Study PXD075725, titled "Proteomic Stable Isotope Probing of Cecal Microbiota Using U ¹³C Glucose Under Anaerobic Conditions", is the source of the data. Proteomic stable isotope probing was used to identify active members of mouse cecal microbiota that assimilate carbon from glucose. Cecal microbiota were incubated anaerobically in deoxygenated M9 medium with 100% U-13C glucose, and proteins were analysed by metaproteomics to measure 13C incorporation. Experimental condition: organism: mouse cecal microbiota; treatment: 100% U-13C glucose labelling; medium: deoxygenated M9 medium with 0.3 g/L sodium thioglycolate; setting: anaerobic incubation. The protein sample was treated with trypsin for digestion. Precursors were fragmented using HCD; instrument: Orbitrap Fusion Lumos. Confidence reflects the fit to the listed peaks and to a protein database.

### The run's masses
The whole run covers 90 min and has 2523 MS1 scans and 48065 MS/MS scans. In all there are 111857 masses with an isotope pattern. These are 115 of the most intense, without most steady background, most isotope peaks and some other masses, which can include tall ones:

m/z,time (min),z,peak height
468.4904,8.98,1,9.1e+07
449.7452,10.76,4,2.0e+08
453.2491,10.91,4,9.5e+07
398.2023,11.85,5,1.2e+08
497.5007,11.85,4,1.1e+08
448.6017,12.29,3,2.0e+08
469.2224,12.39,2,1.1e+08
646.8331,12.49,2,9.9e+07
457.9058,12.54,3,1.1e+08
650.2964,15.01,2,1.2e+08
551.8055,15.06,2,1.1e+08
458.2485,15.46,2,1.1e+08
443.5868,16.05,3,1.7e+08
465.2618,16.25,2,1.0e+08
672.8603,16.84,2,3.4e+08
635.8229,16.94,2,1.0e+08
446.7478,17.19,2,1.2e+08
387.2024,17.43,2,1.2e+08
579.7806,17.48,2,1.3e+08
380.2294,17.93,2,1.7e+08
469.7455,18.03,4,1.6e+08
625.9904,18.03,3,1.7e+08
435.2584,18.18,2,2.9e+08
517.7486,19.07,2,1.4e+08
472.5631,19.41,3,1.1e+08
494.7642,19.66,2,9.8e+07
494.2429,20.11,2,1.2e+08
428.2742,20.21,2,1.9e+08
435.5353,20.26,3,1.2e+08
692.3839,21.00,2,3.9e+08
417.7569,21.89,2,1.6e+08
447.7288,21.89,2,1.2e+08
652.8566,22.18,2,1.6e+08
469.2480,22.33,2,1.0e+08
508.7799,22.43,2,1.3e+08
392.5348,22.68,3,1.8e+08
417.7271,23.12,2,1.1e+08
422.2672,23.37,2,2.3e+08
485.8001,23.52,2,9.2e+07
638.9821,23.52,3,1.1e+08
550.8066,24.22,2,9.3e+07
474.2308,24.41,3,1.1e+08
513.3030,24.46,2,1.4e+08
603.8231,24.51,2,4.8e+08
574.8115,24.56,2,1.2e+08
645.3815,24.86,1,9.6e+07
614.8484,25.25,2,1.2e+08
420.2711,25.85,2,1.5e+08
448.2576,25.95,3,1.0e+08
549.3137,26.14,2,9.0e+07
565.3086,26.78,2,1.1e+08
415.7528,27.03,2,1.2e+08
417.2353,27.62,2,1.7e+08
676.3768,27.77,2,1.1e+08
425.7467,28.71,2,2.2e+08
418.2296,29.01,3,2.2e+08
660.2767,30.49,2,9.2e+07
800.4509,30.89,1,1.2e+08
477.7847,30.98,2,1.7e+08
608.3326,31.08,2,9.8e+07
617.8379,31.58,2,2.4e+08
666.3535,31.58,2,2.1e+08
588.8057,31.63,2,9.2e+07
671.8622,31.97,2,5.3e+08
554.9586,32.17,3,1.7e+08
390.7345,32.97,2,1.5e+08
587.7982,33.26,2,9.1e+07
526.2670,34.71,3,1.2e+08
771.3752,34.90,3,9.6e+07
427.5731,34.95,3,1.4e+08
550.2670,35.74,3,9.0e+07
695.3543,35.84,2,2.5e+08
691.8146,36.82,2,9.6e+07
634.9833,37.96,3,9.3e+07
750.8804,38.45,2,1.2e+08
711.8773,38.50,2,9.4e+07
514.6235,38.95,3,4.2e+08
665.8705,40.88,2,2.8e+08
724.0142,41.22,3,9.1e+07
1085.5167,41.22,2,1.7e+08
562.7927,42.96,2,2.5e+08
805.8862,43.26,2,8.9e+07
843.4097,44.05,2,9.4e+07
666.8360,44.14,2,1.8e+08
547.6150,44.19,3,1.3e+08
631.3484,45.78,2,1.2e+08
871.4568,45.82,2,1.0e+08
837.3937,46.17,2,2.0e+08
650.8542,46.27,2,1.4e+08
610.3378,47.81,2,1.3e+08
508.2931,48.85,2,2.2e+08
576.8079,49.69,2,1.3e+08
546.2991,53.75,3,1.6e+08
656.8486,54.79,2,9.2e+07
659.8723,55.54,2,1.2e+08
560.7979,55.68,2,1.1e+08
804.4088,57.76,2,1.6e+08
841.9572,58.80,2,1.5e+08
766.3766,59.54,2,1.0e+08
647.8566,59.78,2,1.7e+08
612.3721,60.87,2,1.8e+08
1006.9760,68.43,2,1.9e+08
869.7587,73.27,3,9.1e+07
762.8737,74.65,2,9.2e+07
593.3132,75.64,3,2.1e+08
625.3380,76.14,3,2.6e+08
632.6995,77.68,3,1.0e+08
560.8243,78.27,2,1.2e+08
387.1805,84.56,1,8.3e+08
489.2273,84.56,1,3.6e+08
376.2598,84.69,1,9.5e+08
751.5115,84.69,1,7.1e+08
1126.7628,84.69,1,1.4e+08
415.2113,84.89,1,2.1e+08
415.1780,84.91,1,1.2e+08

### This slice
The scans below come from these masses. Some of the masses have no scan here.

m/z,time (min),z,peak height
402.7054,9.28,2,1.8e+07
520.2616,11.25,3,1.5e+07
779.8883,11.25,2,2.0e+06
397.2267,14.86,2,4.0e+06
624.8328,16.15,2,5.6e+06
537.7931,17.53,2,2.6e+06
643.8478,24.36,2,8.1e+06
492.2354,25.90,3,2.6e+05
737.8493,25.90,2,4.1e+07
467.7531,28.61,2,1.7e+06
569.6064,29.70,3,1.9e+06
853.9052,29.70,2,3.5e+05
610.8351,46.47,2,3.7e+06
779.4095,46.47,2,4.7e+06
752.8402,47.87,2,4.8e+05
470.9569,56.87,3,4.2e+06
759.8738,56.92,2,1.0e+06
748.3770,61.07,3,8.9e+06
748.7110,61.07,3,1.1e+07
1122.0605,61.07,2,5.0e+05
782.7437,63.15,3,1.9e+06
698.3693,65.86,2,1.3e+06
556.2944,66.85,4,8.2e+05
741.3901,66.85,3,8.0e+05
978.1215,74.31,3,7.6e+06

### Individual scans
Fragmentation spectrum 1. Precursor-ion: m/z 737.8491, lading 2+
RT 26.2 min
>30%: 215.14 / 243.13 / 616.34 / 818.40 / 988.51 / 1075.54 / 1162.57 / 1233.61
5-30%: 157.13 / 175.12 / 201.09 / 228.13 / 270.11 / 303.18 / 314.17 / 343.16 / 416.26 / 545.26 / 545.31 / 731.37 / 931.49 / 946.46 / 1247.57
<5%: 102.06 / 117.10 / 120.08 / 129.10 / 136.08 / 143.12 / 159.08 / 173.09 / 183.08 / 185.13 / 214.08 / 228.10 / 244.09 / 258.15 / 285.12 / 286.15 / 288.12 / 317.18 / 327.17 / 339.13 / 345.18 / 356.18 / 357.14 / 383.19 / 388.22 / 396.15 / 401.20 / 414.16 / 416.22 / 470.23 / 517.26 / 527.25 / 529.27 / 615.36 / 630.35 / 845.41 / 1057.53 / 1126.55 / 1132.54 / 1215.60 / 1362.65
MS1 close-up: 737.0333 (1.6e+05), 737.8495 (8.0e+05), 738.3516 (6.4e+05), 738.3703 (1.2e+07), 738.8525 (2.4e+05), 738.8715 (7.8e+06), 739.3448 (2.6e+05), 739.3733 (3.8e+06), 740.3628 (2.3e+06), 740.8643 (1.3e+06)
Likeliest peptide: VQDWTDDQAAAVR (good, 90%)
Ions assigned:
175.12 y1
228.13 b2
343.16 b3
416.26 y4
615.36 y6
845.41 y8
946.46 y9
1132.54 y10
1247.57 y11

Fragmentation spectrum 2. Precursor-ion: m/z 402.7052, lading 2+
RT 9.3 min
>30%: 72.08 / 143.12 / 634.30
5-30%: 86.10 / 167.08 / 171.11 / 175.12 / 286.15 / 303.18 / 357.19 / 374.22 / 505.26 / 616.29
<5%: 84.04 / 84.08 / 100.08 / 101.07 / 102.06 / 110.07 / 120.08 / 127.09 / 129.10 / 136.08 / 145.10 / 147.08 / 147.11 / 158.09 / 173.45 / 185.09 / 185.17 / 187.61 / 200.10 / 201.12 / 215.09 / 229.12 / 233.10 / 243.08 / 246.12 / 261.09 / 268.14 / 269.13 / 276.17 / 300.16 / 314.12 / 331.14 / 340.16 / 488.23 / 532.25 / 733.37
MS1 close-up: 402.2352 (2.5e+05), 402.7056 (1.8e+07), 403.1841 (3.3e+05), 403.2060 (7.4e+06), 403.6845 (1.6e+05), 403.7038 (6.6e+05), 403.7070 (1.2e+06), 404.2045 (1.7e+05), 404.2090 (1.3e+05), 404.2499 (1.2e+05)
Likeliest peptide: AVEMAQR (good, 95%)
Ions assigned:
72.08 immonium V
84.04 immonium E-H2O
101.07 immonium Q
102.06 immonium E
143.12 a2
158.09 y1-NH3
171.11 b2
175.12 y1
200.10 AQ internal
201.12 VE-CO internal
229.12 VE internal
233.10 EM-CO internal
243.08 EM-H2O internal
261.09 EM internal
286.15 y2-NH3
300.16 b3
303.18 y2
331.14 MAQ internal
357.19 y3-NH3
374.22 y3
488.23 y4-NH3
505.26 y4
616.29 y5-H2O
634.30 y5
733.37 y6

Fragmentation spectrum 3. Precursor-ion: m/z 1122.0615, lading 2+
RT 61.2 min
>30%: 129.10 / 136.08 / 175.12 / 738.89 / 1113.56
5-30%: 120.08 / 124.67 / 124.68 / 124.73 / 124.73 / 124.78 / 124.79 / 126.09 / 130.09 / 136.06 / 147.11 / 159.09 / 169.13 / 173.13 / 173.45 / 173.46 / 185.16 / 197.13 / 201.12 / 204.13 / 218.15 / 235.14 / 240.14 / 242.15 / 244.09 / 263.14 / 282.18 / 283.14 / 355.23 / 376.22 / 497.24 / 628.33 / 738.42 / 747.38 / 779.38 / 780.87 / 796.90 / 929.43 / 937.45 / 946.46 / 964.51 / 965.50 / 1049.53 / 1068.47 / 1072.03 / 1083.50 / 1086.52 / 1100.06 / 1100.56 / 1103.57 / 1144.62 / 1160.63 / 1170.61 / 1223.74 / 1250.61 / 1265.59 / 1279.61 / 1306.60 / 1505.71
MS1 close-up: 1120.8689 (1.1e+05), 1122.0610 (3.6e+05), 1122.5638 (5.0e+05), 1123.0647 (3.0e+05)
Likeliest peptide: VYLFEDC[+57.0215]RPVPEVSYTIR (good, 90%)
Ions assigned:
120.08 immonium F
136.08 immonium Y
175.12 y1
235.14 a2
263.14 b2
376.22 b3
738.42 y6
738.89 y12++
964.51 y8
1083.50 b8
1113.56 precursor-NH3++
1160.63 y10
1279.61 b10
1505.71 b12

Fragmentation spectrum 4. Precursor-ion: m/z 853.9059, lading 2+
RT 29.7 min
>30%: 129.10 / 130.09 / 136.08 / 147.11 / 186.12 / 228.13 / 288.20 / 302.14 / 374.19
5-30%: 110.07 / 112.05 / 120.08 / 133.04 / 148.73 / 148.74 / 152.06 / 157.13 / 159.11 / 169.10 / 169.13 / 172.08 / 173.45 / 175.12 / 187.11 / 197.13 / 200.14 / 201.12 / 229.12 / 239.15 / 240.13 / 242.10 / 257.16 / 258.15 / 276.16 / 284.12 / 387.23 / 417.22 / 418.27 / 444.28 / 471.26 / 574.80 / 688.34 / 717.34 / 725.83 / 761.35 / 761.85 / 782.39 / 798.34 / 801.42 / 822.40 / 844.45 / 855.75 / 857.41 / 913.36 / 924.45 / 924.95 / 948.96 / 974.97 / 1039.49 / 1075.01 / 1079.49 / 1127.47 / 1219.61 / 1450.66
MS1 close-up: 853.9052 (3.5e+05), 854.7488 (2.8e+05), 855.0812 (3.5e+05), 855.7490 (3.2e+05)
Likeliest peptide: GKAPVQNVDMDEFEK (good, 90%)
Ions assigned:
120.08 immonium F
129.10 y1-H2O
130.09 y1-NH3
147.11 y1
169.10 b2-NH3
186.12 b2
239.15 b3-H2O
240.13 b3-NH3
257.16 b3
258.15 y2-H2O
276.16 y2
725.83 y12++
761.35 y13++
761.85 y13++ isotope
798.34 y6
913.36 y7
1450.66 y12

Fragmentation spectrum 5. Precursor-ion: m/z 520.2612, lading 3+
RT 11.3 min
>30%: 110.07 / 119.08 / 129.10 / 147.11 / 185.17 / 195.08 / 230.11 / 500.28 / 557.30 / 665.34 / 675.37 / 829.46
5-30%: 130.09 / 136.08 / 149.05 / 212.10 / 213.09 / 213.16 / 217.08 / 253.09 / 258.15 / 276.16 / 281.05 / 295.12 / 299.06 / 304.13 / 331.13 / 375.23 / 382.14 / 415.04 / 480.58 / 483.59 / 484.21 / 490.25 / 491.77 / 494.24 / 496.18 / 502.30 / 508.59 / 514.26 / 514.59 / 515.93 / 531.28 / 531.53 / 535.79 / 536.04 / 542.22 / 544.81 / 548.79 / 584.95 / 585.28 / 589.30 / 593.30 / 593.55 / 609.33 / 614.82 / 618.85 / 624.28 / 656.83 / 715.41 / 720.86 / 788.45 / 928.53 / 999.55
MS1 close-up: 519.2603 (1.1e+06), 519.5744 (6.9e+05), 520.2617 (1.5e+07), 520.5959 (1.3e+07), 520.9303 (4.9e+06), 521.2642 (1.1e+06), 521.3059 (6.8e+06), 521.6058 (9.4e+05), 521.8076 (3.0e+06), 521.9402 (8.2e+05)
Likeliest peptide: TQTDNPNLGKDVEK (firm, 99%)
Ions assigned:
129.10 y1-H2O
130.09 y1-NH3
147.11 y1
212.10 b2-H2O
213.09 b2-NH3
217.08 TD internal
230.11 b2
258.15 y2-H2O
276.16 y2
331.13 TDN internal
375.23 y3
490.25 y4
491.77 y9-NH3++
500.28 y9++
514.26 precursor-H2O+++
514.59 precursor-H2O+++ isotope
542.22 b5-H2O
548.79 y10-NH3++
557.30 y10++
614.82 y11++
656.83 y12-NH3++
665.34 y12++
675.37 y6
720.86 y13-NH3++
788.45 y7
999.55 y9

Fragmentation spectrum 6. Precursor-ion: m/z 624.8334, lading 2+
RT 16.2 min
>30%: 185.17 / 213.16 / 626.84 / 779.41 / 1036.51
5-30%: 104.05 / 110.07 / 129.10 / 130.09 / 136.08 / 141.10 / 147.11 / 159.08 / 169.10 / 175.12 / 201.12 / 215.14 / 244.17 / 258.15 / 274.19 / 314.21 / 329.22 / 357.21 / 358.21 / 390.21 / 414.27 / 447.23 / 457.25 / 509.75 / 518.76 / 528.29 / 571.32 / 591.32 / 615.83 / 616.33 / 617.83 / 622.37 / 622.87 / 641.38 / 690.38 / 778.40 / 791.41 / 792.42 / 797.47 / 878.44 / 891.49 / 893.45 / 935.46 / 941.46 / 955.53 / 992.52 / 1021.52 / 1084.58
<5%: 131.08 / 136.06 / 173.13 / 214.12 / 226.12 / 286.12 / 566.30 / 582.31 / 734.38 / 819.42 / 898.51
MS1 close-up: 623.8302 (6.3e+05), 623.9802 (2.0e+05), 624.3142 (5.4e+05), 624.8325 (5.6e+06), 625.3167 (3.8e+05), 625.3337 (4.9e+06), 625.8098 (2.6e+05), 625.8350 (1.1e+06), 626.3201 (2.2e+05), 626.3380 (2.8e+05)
Likeliest peptide: VITGSGYNVNPK (firm, 99%)
Ions assigned:
129.10 y1-H2O
130.09 y1-NH3
131.08 TG-CO internal
136.08 immonium Y
147.11 y1
159.08 TG internal
185.17 a2
213.16 b2
214.12 NV internal
215.14 IT internal
244.17 y2
314.21 b3
358.21 y3
509.75 y10-H2O++
518.76 y10++
566.30 y11-H2O++
571.32 y5
615.83 precursor-H2O++
616.33 precursor-H2O++ isotope
734.38 y6
791.41 y7
878.44 y8
935.46 y9
1036.51 y10

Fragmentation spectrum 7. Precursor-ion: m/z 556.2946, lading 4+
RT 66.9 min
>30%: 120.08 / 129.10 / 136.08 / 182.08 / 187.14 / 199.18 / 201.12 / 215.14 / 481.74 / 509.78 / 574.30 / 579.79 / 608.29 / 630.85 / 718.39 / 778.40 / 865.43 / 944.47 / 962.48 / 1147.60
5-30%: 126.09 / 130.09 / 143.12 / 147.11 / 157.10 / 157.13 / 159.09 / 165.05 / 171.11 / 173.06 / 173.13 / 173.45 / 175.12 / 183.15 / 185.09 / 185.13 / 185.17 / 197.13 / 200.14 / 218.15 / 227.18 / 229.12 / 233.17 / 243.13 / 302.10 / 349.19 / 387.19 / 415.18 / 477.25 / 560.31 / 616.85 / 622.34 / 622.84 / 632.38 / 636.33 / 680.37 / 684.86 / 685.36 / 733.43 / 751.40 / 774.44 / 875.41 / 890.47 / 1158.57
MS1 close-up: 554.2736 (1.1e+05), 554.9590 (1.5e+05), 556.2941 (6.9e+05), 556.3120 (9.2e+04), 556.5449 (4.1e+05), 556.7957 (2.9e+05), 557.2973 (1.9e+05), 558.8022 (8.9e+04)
Likeliest peptide: KKFDITIGDELPSGIMQMAK (firm, 99%)
Ions assigned:
120.08 immonium F
129.10 b2++
130.09 y1-NH3
143.12 IG-CO internal
147.11 y1
157.10 PS-CO internal
171.11 IG internal
173.06 GD internal
185.09 PS internal
187.14 IT-CO internal
197.13 IT-H2O internal
200.14 y2-H2O
201.12 y2-NH3
215.14 IT internal
218.15 y2
229.12 DI internal
243.13 EL internal
302.10 GDE internal
349.19 y3
387.19 TIGD internal
415.18 IGDE internal
477.25 y4
481.74 y9++
509.78 b9++
574.30 b10++
608.29 y5
622.34 b11-NH3++
622.84 b11-NH3++ isotope
630.85 b11++
632.38 b5
733.43 b6
751.40 b14++
778.40 y7
865.43 y8
944.47 y9-H2O
962.48 y9
1147.60 b10

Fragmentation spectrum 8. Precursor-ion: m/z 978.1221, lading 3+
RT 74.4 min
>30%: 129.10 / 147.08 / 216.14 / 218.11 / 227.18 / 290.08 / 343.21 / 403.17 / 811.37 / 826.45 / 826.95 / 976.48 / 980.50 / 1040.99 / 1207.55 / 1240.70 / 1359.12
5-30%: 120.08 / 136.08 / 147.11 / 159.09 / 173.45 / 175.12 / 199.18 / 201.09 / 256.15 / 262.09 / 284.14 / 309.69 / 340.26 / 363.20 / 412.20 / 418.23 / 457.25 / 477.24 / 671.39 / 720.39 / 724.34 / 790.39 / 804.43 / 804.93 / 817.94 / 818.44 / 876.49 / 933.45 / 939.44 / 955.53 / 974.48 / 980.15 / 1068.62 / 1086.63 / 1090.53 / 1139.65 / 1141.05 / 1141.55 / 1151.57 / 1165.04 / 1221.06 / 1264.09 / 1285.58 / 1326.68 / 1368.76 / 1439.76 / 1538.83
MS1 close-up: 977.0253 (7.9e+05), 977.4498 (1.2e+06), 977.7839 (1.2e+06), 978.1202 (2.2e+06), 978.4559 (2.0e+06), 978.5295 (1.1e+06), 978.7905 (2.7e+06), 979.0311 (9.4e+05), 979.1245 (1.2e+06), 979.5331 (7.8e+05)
Likeliest peptide: C[+57.0215]ELISELEDGHITTYTQGAFTDLC[+57.0215]R as its M+3 isotope (fair, 75%)
Ions assigned:
120.08 immonium F
136.08 immonium Y
175.12 y1
262.09 a2
290.08 b2
403.17 b3
811.37 y6
939.44 y8
1207.55 y21++
1264.09 y22++

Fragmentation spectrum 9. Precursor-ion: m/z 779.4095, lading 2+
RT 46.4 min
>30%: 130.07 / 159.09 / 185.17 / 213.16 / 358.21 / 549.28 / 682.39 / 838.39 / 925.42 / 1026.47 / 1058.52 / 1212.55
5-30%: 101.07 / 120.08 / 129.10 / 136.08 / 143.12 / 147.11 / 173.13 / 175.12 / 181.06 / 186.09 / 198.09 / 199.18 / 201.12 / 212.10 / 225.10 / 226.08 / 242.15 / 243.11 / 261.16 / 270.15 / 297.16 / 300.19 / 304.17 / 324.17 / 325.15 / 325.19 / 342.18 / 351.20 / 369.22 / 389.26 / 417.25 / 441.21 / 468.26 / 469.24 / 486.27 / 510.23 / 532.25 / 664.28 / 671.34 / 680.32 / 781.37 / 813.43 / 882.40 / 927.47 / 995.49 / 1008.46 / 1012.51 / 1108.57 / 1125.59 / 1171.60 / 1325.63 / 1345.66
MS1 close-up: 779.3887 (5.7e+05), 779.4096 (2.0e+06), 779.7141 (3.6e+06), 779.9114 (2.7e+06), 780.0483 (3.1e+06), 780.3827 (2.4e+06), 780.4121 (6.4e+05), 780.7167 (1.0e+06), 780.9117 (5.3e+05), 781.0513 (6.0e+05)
Likeliest peptide: LVSSLMNMPVQPNK (firm, 99%)
Ions assigned:
101.07 immonium Q
129.10 y1-H2O
147.11 y1
185.17 a2
213.16 b2
261.16 y2
300.19 b3
325.19 PVQ internal
358.21 y3
369.22 b4-H2O
468.26 y4-H2O
469.24 y4-NH3
486.27 y4
682.39 y6
813.43 y7
927.47 y8
1058.52 y9
1171.60 y10
1345.66 y12
Probable second peptide in the scan: QNVADNKEIIWTSGTMPNYR [z=3] - y1 175.12, b2 243.11, b3 342.18, y4 549.28, y5 680.32, y6 781.37, y7 838.39, y8 925.42, b9 1012.51, y9 1026.47, b10 1125.59, y10 1212.55, y11 1325.63

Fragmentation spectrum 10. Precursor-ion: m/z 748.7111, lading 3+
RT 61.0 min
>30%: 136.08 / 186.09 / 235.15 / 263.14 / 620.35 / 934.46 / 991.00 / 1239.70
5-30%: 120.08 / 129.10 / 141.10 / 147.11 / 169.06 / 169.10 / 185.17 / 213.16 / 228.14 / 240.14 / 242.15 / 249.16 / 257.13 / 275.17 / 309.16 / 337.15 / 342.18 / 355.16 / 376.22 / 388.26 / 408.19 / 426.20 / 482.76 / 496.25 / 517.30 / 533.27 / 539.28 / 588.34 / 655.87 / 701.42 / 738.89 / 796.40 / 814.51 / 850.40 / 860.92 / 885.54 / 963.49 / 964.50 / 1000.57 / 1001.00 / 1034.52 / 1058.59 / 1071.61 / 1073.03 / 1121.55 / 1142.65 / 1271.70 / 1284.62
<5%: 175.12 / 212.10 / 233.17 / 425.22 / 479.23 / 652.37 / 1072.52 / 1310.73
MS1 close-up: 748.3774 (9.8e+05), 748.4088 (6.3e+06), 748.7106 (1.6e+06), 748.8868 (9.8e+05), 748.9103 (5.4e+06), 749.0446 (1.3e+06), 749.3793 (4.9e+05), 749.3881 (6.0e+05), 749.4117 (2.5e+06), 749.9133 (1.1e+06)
Likeliest peptide: VYLFEDC[+57.0215]RPVPEVSYTIR as its M+1 isotope (good, 90%)
Ions assigned:
120.08 immonium F
136.08 immonium Y
175.12 y1
235.15 a2
263.14 b2
376.22 b3
482.76 y8++
738.89 y12++
796.40 y13++
860.92 y14++
934.46 y15++
964.50 y8
991.00 y16++

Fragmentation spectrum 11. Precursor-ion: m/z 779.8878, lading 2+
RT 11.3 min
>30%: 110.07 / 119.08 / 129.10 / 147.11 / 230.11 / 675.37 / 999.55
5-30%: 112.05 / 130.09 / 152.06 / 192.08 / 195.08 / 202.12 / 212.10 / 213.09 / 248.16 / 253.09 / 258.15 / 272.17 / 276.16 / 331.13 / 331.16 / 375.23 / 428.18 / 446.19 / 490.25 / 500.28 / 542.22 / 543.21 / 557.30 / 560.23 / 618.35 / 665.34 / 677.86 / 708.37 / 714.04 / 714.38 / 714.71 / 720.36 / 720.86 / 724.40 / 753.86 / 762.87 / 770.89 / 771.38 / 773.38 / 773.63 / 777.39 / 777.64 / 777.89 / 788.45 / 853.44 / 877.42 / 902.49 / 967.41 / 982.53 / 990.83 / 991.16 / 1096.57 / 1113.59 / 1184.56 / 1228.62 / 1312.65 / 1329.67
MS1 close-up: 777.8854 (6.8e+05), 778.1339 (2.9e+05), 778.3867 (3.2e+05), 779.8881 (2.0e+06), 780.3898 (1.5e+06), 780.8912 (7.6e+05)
Same neutral mass as scan 5, in a different charge state and at about the same time. The peaks in common include that scan's y3, y4, y6, y7, y9, y9++, y10++ and y12++.
Likeliest peptide: TQTDNPNLGKDVEK (firm, 99%)
Ions assigned:
129.10 y1-H2O
130.09 y1-NH3
147.11 y1
202.12 a2
212.10 b2-H2O
213.09 b2-NH3
230.11 b2
258.15 y2-H2O
276.16 y2
331.13 TDN internal
331.16 b3
375.23 y3
428.18 b4-H2O
446.19 b4
490.25 y4
500.28 y9++
542.22 b5-H2O
543.21 b5-NH3
557.30 y10++
560.23 b5
618.35 y5
665.34 y12++
675.37 y6
720.36 y13-H2O++
720.86 y13-NH3++
770.89 precursor-H2O++
771.38 precursor-NH3++
788.45 y7
902.49 y8
982.53 y9-NH3
999.55 y9
1096.57 y10-NH3
1113.59 y10
1184.56 b11
1228.62 y11
1312.65 y12-NH3
1329.67 y12

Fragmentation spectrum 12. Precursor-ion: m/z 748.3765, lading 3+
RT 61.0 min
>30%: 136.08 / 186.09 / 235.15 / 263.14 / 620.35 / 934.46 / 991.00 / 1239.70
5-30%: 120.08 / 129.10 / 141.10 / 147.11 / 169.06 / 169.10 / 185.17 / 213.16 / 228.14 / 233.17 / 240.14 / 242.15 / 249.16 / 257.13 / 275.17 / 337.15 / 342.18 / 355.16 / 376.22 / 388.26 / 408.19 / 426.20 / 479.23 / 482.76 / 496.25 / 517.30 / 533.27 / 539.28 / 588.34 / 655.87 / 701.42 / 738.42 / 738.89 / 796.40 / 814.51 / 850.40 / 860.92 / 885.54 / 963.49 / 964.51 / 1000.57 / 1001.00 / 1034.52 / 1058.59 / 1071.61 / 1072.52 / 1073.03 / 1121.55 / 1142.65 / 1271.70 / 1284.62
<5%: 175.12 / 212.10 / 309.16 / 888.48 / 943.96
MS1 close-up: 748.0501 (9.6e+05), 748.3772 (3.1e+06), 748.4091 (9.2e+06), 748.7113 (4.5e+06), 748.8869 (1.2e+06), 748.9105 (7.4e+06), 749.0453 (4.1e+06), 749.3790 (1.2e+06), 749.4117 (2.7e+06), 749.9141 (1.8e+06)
Same neutral mass as scan 3, at another charge and at about the same time. The peaks in common include that scan's b2, b3, y1, y6, y8 and y12++.
Likeliest peptide: VYLFEDC[+57.0215]RPVPEVSYTIR (firm, 99%)
Ions assigned:
120.08 immonium F
136.08 immonium Y
175.12 y1
235.15 a2
263.14 b2
376.22 b3
482.76 y8++
738.42 y6
738.89 y12++
796.40 y13++
860.92 y14++
934.46 y15++
964.51 y8
991.00 y16++
1072.52 y17++
1073.03 y17++ isotope
Probable second peptide in the scan: VIYSAIEDVSAAMK [z=2] - y1 147.11, b2 213.16, y8 850.40, y9 963.49, y10 1034.52, y11 1121.55, y12 1284.62

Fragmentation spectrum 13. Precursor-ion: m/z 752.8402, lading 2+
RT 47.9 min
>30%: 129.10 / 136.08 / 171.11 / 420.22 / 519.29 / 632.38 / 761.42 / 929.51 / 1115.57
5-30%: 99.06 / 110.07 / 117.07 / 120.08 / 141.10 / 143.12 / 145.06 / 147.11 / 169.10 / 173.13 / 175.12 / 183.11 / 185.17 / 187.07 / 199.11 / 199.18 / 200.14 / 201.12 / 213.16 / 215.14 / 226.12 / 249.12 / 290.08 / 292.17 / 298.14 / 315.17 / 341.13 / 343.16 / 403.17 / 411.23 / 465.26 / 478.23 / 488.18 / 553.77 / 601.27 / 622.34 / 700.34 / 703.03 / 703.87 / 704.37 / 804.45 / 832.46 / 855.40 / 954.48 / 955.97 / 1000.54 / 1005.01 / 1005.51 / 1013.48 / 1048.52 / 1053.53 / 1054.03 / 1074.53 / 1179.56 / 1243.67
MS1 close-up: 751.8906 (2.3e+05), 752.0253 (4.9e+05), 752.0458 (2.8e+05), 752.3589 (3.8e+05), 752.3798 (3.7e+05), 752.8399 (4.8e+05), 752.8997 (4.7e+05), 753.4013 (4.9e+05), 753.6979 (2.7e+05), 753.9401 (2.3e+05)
Likeliest peptide: EFGGTSASIMDYAR (tentative, 60%)
Ions assigned:
120.08 immonium F
136.08 immonium Y
175.12 y1
249.12 a2
855.40 y7
1013.48 y9

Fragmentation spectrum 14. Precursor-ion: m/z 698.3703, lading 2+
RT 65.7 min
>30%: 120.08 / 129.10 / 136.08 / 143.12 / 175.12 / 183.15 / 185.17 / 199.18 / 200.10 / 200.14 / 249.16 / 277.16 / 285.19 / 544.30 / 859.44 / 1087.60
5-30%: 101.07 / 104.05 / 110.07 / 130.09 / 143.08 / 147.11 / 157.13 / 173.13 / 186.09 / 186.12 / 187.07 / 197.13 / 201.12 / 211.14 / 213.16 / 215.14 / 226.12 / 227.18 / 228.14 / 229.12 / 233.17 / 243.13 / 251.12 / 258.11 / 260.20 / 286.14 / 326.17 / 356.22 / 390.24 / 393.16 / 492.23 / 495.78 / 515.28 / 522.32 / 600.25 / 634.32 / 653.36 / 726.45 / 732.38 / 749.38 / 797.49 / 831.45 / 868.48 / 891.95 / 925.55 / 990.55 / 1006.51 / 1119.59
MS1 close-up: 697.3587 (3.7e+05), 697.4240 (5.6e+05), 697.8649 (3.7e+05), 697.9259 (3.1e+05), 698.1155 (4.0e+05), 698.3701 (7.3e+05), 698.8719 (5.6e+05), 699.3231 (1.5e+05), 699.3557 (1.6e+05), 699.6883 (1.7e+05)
Likeliest peptide: YIIFPQMAGDLK (good, 95%)
Ions assigned:
101.07 immonium Q
104.05 immonium M
120.08 immonium F
129.10 y1-H2O
130.09 y1-NH3
136.08 immonium Y
147.11 y1
249.16 a2
260.20 y2
277.16 b2
286.14 GDL internal
390.24 b3
600.25 PQMAGD internal
634.32 y6
859.44 y8
1006.51 y9
1119.59 y10
Probable second peptide in the scan: LIEIQAPEVILR [z=2] - y1 175.12, b2 227.18, b3 356.22, y6 726.45, y7 797.49, y8 925.55

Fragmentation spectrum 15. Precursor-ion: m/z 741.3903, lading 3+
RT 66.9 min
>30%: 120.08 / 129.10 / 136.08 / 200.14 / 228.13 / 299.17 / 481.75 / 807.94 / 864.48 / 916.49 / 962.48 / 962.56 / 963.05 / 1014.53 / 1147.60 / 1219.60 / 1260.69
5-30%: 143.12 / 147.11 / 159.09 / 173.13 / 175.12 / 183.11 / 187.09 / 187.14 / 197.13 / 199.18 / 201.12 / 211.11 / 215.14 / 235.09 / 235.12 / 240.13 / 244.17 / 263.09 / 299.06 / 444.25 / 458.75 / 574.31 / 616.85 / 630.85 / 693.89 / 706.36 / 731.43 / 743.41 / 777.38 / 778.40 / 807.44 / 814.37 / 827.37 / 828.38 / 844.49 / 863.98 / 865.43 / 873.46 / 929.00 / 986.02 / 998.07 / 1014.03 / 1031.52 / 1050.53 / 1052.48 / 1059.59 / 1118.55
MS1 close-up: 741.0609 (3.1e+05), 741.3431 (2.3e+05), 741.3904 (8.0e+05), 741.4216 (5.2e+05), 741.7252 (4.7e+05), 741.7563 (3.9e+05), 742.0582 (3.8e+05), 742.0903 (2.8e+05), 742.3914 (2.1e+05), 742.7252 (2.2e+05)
Same neutral mass as scan 7, in a different charge state and at about the same time. Shared peaks include scan 7's b10, b10++, b11++, y1, y7, y8, y9 and y9++.
Likeliest peptide: KKFDITIGDELPSGIMQMAK (good, 90%)
Ions assigned:
120.08 immonium F
129.10 b2++
147.11 y1
200.14 y2-H2O
201.12 y2-NH3
481.75 y9++
574.31 b10++
630.85 b11++
778.40 y7
807.94 b15++
865.43 y8
873.46 b16++
962.48 y9
1147.60 b10
1260.69 b11

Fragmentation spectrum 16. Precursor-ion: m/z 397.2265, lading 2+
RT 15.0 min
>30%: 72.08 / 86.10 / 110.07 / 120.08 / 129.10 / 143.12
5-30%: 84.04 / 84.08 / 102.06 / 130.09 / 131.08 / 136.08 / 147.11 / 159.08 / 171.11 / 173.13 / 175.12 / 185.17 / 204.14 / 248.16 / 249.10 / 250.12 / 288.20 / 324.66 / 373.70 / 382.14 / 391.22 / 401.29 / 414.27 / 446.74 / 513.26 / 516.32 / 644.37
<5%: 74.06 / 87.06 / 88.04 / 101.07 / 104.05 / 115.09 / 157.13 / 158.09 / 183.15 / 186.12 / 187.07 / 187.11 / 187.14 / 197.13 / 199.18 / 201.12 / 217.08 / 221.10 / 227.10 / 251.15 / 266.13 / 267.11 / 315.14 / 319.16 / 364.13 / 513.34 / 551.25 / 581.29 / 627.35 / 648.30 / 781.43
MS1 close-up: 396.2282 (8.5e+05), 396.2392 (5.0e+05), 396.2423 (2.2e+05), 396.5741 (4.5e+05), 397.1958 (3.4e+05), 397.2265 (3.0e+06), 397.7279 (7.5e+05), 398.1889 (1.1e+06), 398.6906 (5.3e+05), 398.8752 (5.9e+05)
Likeliest peptide: VLYVDGK (tentative, 55%)
Ions assigned:
72.08 immonium V
84.08 immonium K-NH3
86.10 immonium L/I
88.04 immonium D
129.10 y1-H2O
130.09 y1-NH3
136.08 immonium Y
147.11 y1
185.17 a2
186.12 y2-H2O
187.11 y2-NH3
204.14 y2
319.16 y3
581.29 y5

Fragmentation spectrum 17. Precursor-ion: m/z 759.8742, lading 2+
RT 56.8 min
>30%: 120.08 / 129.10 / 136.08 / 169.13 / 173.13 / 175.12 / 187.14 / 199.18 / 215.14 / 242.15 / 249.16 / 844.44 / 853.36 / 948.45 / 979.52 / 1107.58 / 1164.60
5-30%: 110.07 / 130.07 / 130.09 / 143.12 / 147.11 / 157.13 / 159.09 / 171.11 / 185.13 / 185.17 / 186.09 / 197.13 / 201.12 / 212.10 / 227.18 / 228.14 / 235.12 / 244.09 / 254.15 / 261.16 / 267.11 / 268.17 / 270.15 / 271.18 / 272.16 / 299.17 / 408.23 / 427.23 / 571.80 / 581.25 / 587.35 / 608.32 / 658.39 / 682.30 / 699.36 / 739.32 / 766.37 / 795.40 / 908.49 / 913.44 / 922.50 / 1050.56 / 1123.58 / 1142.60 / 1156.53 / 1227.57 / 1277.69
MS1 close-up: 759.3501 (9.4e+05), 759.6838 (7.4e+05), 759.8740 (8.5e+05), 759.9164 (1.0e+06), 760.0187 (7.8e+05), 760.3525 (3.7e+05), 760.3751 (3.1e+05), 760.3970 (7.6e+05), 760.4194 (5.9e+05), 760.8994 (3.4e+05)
Likeliest peptide: TLGTAAC[+57.0215]PPYHIAF (speculative, 30%)
Ions assigned:
110.07 immonium H
120.08 immonium F
136.08 immonium Y
187.14 a2
197.13 b2-H2O
215.14 b2
254.15 b3-H2O
272.16 b3
608.32 PPYHI internal
844.44 y7

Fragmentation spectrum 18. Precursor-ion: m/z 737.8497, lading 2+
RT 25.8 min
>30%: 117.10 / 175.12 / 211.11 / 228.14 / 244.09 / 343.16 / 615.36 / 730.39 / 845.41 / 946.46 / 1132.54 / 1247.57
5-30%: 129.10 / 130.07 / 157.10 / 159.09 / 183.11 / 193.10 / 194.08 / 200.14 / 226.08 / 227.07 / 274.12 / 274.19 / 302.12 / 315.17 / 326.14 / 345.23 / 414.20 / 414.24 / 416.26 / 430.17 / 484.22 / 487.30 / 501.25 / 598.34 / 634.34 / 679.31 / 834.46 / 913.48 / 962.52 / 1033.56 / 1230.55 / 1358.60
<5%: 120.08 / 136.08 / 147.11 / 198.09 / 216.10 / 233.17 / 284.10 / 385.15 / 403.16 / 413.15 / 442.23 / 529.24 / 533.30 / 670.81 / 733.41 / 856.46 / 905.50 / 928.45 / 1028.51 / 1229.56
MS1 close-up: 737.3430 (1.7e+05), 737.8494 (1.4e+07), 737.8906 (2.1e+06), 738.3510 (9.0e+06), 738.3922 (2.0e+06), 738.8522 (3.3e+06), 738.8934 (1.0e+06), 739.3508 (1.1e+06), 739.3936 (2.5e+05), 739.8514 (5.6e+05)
Same precursor as scan 1 and at about the same time. Recurring here: that scan's b3, y1, y4, y6, y8, y9, y10 and y11.
Likeliest peptide: VQDWTDDQAAAVR (firm, 99%)
Ions assigned:
159.09 immonium W
175.12 y1
200.14 a2
211.11 b2-NH3
216.10 QD-CO internal
228.14 b2
244.09 QD internal
274.12 DW-CO internal
274.19 y2
302.12 DW internal
315.17 a3
326.14 b3-NH3
343.16 b3
345.23 y3
385.15 DWT-H2O internal
403.16 DWT internal
416.26 y4
430.17 QDW internal
487.30 y5
501.25 a4
529.24 b4
598.34 y6-NH3
615.36 y6
679.31 y12-H2O++
730.39 y7
845.41 y8
928.45 y9-H2O
946.46 y9
1132.54 y10
1229.56 y11-H2O
1230.55 y11-NH3
1247.57 y11
1358.60 y12-NH3

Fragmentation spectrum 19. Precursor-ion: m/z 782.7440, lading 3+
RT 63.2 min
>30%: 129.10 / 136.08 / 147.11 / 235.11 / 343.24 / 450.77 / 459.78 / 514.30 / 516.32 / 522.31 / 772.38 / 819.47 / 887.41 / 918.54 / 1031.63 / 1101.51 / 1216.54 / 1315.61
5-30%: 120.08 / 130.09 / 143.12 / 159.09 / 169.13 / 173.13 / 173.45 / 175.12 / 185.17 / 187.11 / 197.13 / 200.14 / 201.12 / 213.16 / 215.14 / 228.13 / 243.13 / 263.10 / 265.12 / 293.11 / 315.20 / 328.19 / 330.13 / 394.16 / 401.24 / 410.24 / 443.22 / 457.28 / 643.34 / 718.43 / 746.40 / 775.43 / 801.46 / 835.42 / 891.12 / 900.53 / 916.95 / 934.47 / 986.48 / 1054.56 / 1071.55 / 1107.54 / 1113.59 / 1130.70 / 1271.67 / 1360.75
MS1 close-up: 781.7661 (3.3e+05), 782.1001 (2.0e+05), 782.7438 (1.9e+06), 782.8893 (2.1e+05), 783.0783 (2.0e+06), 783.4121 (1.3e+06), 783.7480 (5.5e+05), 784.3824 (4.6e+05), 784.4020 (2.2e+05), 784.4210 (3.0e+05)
Likeliest peptide: VTLHAPVTVLVDDVDEEGNPVK (firm, 99%)
Ions assigned:
129.10 y1-H2O
130.09 y1-NH3
147.11 y1
169.13 PV-CO internal
173.13 a2
185.17 VL-CO internal
197.13 PV internal
201.12 b2
213.16 VL internal
215.14 TL internal
328.19 LVD internal
330.13 VDD internal
343.24 y3
401.24 b8-H2O++
410.24 b8++
443.22 LVDD internal
450.77 b9-H2O++
457.28 y4
459.78 b9++
514.30 y5
516.32 b10++
522.31 b5
643.34 y6
718.43 b7
772.38 y7
801.46 b8-H2O
819.47 b8
887.41 y8
900.53 b9-H2O
918.54 b9
986.48 y9
1031.63 b10
1101.51 y10
1130.70 b11
1216.54 y11
1315.61 y12
1360.75 b13

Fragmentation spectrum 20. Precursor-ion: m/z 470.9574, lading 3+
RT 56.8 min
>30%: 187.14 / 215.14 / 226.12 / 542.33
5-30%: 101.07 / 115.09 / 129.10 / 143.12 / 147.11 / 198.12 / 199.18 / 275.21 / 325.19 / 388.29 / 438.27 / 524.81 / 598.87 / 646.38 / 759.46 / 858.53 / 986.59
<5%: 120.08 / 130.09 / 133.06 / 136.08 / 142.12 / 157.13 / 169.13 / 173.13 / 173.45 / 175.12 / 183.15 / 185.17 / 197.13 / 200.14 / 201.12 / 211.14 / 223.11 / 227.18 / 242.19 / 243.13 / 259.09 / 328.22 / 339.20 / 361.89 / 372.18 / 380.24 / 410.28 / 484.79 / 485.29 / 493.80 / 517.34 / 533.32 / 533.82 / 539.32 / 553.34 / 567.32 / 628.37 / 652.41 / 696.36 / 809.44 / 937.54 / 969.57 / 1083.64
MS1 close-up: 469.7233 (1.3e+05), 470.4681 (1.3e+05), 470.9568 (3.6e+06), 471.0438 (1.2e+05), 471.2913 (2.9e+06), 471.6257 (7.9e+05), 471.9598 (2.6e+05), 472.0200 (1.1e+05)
Likeliest peptide: TLIPQVIEELKK (firm, 99%)
Ions assigned:
101.07 immonium Q
129.10 y1-H2O
130.09 y1-NH3
147.11 y1
183.15 IP-CO internal
187.14 a2
197.13 b2-H2O
198.12 PQ-CO internal
199.18 LI-CO internal
211.14 IP internal
215.14 b2
226.12 PQ internal
227.18 LI internal
242.19 LK internal
243.13 IE internal
259.09 EE internal
275.21 y2
325.19 PQV internal
328.22 b3
339.20 IPQ internal
361.89 y9+++
372.18 IEE internal
380.24 y6++
388.29 y3
438.27 IPQV internal
484.79 y8-H2O++
485.29 y8-NH3++
493.80 y8++
517.34 y4
533.32 y9-H2O++
533.82 y9-NH3++
542.33 y9++
553.34 b5
567.32 PQVIE internal
598.87 y10++
628.37 y5-H2O
646.38 y5
652.41 b6
696.36 PQVIEE internal
759.46 y6
858.53 y7
969.57 y8-NH3
986.59 y8
1083.64 y9

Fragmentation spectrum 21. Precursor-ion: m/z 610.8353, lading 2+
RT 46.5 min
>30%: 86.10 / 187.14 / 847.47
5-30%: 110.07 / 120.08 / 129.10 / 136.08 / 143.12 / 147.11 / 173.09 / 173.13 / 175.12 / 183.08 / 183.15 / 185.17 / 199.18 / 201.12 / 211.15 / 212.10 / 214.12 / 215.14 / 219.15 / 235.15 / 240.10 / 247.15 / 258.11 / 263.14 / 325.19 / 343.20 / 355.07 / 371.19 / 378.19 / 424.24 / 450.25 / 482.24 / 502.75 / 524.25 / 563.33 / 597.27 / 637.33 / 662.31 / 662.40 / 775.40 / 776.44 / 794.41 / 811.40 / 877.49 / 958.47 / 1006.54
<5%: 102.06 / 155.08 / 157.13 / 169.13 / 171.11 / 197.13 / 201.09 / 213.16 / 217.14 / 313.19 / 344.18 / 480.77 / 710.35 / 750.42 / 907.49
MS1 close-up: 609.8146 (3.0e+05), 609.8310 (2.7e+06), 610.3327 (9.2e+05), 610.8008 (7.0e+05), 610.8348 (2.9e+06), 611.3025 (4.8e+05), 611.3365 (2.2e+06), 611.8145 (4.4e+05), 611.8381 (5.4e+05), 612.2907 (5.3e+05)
Likeliest peptide: TLETNVIGFAR (firm, 99%)
Ions assigned:
86.10 immonium L/I
102.06 immonium E
120.08 immonium F
175.12 y1
187.14 a2
197.13 b2-H2O
215.14 b2
344.18 b3
450.25 y4
563.33 y5
662.40 y6
776.44 y7
877.49 y8
1006.54 y9

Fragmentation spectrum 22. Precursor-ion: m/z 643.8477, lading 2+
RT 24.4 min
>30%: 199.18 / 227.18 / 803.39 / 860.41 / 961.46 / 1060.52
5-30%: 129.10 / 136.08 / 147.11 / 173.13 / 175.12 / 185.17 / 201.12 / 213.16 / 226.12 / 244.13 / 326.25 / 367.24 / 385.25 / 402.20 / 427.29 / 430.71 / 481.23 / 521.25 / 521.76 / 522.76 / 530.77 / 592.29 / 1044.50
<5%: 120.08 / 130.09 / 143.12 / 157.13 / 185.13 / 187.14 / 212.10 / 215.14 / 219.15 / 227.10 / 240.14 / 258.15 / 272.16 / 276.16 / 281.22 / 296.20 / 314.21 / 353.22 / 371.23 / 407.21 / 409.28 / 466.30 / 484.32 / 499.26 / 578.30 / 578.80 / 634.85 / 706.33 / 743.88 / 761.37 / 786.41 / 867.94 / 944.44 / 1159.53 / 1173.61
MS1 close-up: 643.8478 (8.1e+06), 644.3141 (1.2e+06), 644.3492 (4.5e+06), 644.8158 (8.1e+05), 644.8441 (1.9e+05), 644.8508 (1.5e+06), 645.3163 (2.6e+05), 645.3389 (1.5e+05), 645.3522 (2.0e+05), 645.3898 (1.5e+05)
Likeliest peptide: ILVTGPNANTMR (firm, 99%)
Ions assigned:
173.13 VT-CO internal
175.12 y1
185.17 LV-CO internal
199.18 a2
201.12 VT internal
212.10 PN internal
213.16 LV internal
227.18 b2
240.14 VTG-H2O internal
258.15 VTG internal
296.20 LVT-H2O internal
314.21 LVT internal
326.25 b3
371.23 LVTG internal
402.20 y7++
407.21 y3
409.28 b4-H2O
427.29 b4
430.71 y8++
466.30 b5-H2O
481.23 y9++
484.32 b5
521.25 y4
521.76 y10-H2O++
530.77 y10++
578.30 y11-H2O++
578.80 y11-H2O++ isotope
592.29 y5
634.85 precursor-H2O++
706.33 y6
803.39 y7
860.41 y8
944.44 y9-NH3
961.46 y9
1060.52 y10
1173.61 y11

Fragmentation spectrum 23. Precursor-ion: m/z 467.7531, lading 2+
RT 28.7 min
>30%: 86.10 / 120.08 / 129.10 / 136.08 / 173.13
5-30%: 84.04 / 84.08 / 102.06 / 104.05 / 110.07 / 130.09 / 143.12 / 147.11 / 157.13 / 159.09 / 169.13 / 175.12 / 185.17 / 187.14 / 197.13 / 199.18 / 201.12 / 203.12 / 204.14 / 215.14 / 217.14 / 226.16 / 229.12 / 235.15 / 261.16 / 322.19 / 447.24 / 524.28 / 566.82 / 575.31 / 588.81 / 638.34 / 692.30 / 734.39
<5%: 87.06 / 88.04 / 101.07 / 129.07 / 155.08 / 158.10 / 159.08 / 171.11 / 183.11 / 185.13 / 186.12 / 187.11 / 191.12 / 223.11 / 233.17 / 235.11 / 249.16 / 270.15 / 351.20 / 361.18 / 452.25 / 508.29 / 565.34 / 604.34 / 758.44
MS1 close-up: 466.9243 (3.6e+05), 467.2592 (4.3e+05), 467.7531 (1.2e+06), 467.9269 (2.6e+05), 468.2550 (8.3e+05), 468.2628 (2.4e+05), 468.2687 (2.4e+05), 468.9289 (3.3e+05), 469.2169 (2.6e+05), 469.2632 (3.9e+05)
Likeliest peptide: SISSIWNK (good, 90%)
Ions assigned:
84.08 immonium K-NH3
86.10 immonium L/I
87.06 immonium N
129.10 y1-H2O
130.09 y1-NH3
147.11 y1
159.09 immonium W
173.13 a2
183.11 b2-H2O
201.12 b2
261.16 y2
270.15 b3-H2O
447.24 y3
734.39 y6

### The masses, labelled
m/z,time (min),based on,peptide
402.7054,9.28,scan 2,AVEMAQR
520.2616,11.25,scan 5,TQTDNPNLGKDVEK
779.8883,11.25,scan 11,TQTDNPNLGKDVEK
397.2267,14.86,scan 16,VLYVDGK (uncertain)
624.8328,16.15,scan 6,VITGSGYNVNPK
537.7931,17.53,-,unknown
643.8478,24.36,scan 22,ILVTGPNANTMR
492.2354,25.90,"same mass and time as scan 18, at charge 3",VQDWTDDQAAAVR
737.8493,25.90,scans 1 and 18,VQDWTDDQAAAVR
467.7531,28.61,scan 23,SISSIWNK
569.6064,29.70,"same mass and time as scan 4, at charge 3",GKAPVQNVDMDEFEK
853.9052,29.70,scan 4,GKAPVQNVDMDEFEK
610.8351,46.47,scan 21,TLETNVIGFAR
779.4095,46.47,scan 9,LVSSLMNMPVQPNK
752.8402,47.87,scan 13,EFGGTSASIMDYAR (uncertain)
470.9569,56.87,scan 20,TLIPQVIEELKK
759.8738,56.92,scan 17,TLGTAAC[+57.0215]PPYHIAF (only a guess)
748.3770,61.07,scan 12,VYLFEDC[+57.0215]RPVPEVSYTIR
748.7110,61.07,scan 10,VYLFEDC[+57.0215]RPVPEVSYTIR as its M+1 isotope
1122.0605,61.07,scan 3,VYLFEDC[+57.0215]RPVPEVSYTIR
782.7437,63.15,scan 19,VTLHAPVTVLVDDVDEEGNPVK
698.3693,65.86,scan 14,YIIFPQMAGDLK
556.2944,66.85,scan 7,KKFDITIGDELPSGIMQMAK
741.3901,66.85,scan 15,KKFDITIGDELPSGIMQMAK
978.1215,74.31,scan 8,C[+57.0215]ELISELEDGHITTYTQGAFTDLC[+57.0215]R as its M+3 isotope (uncertain)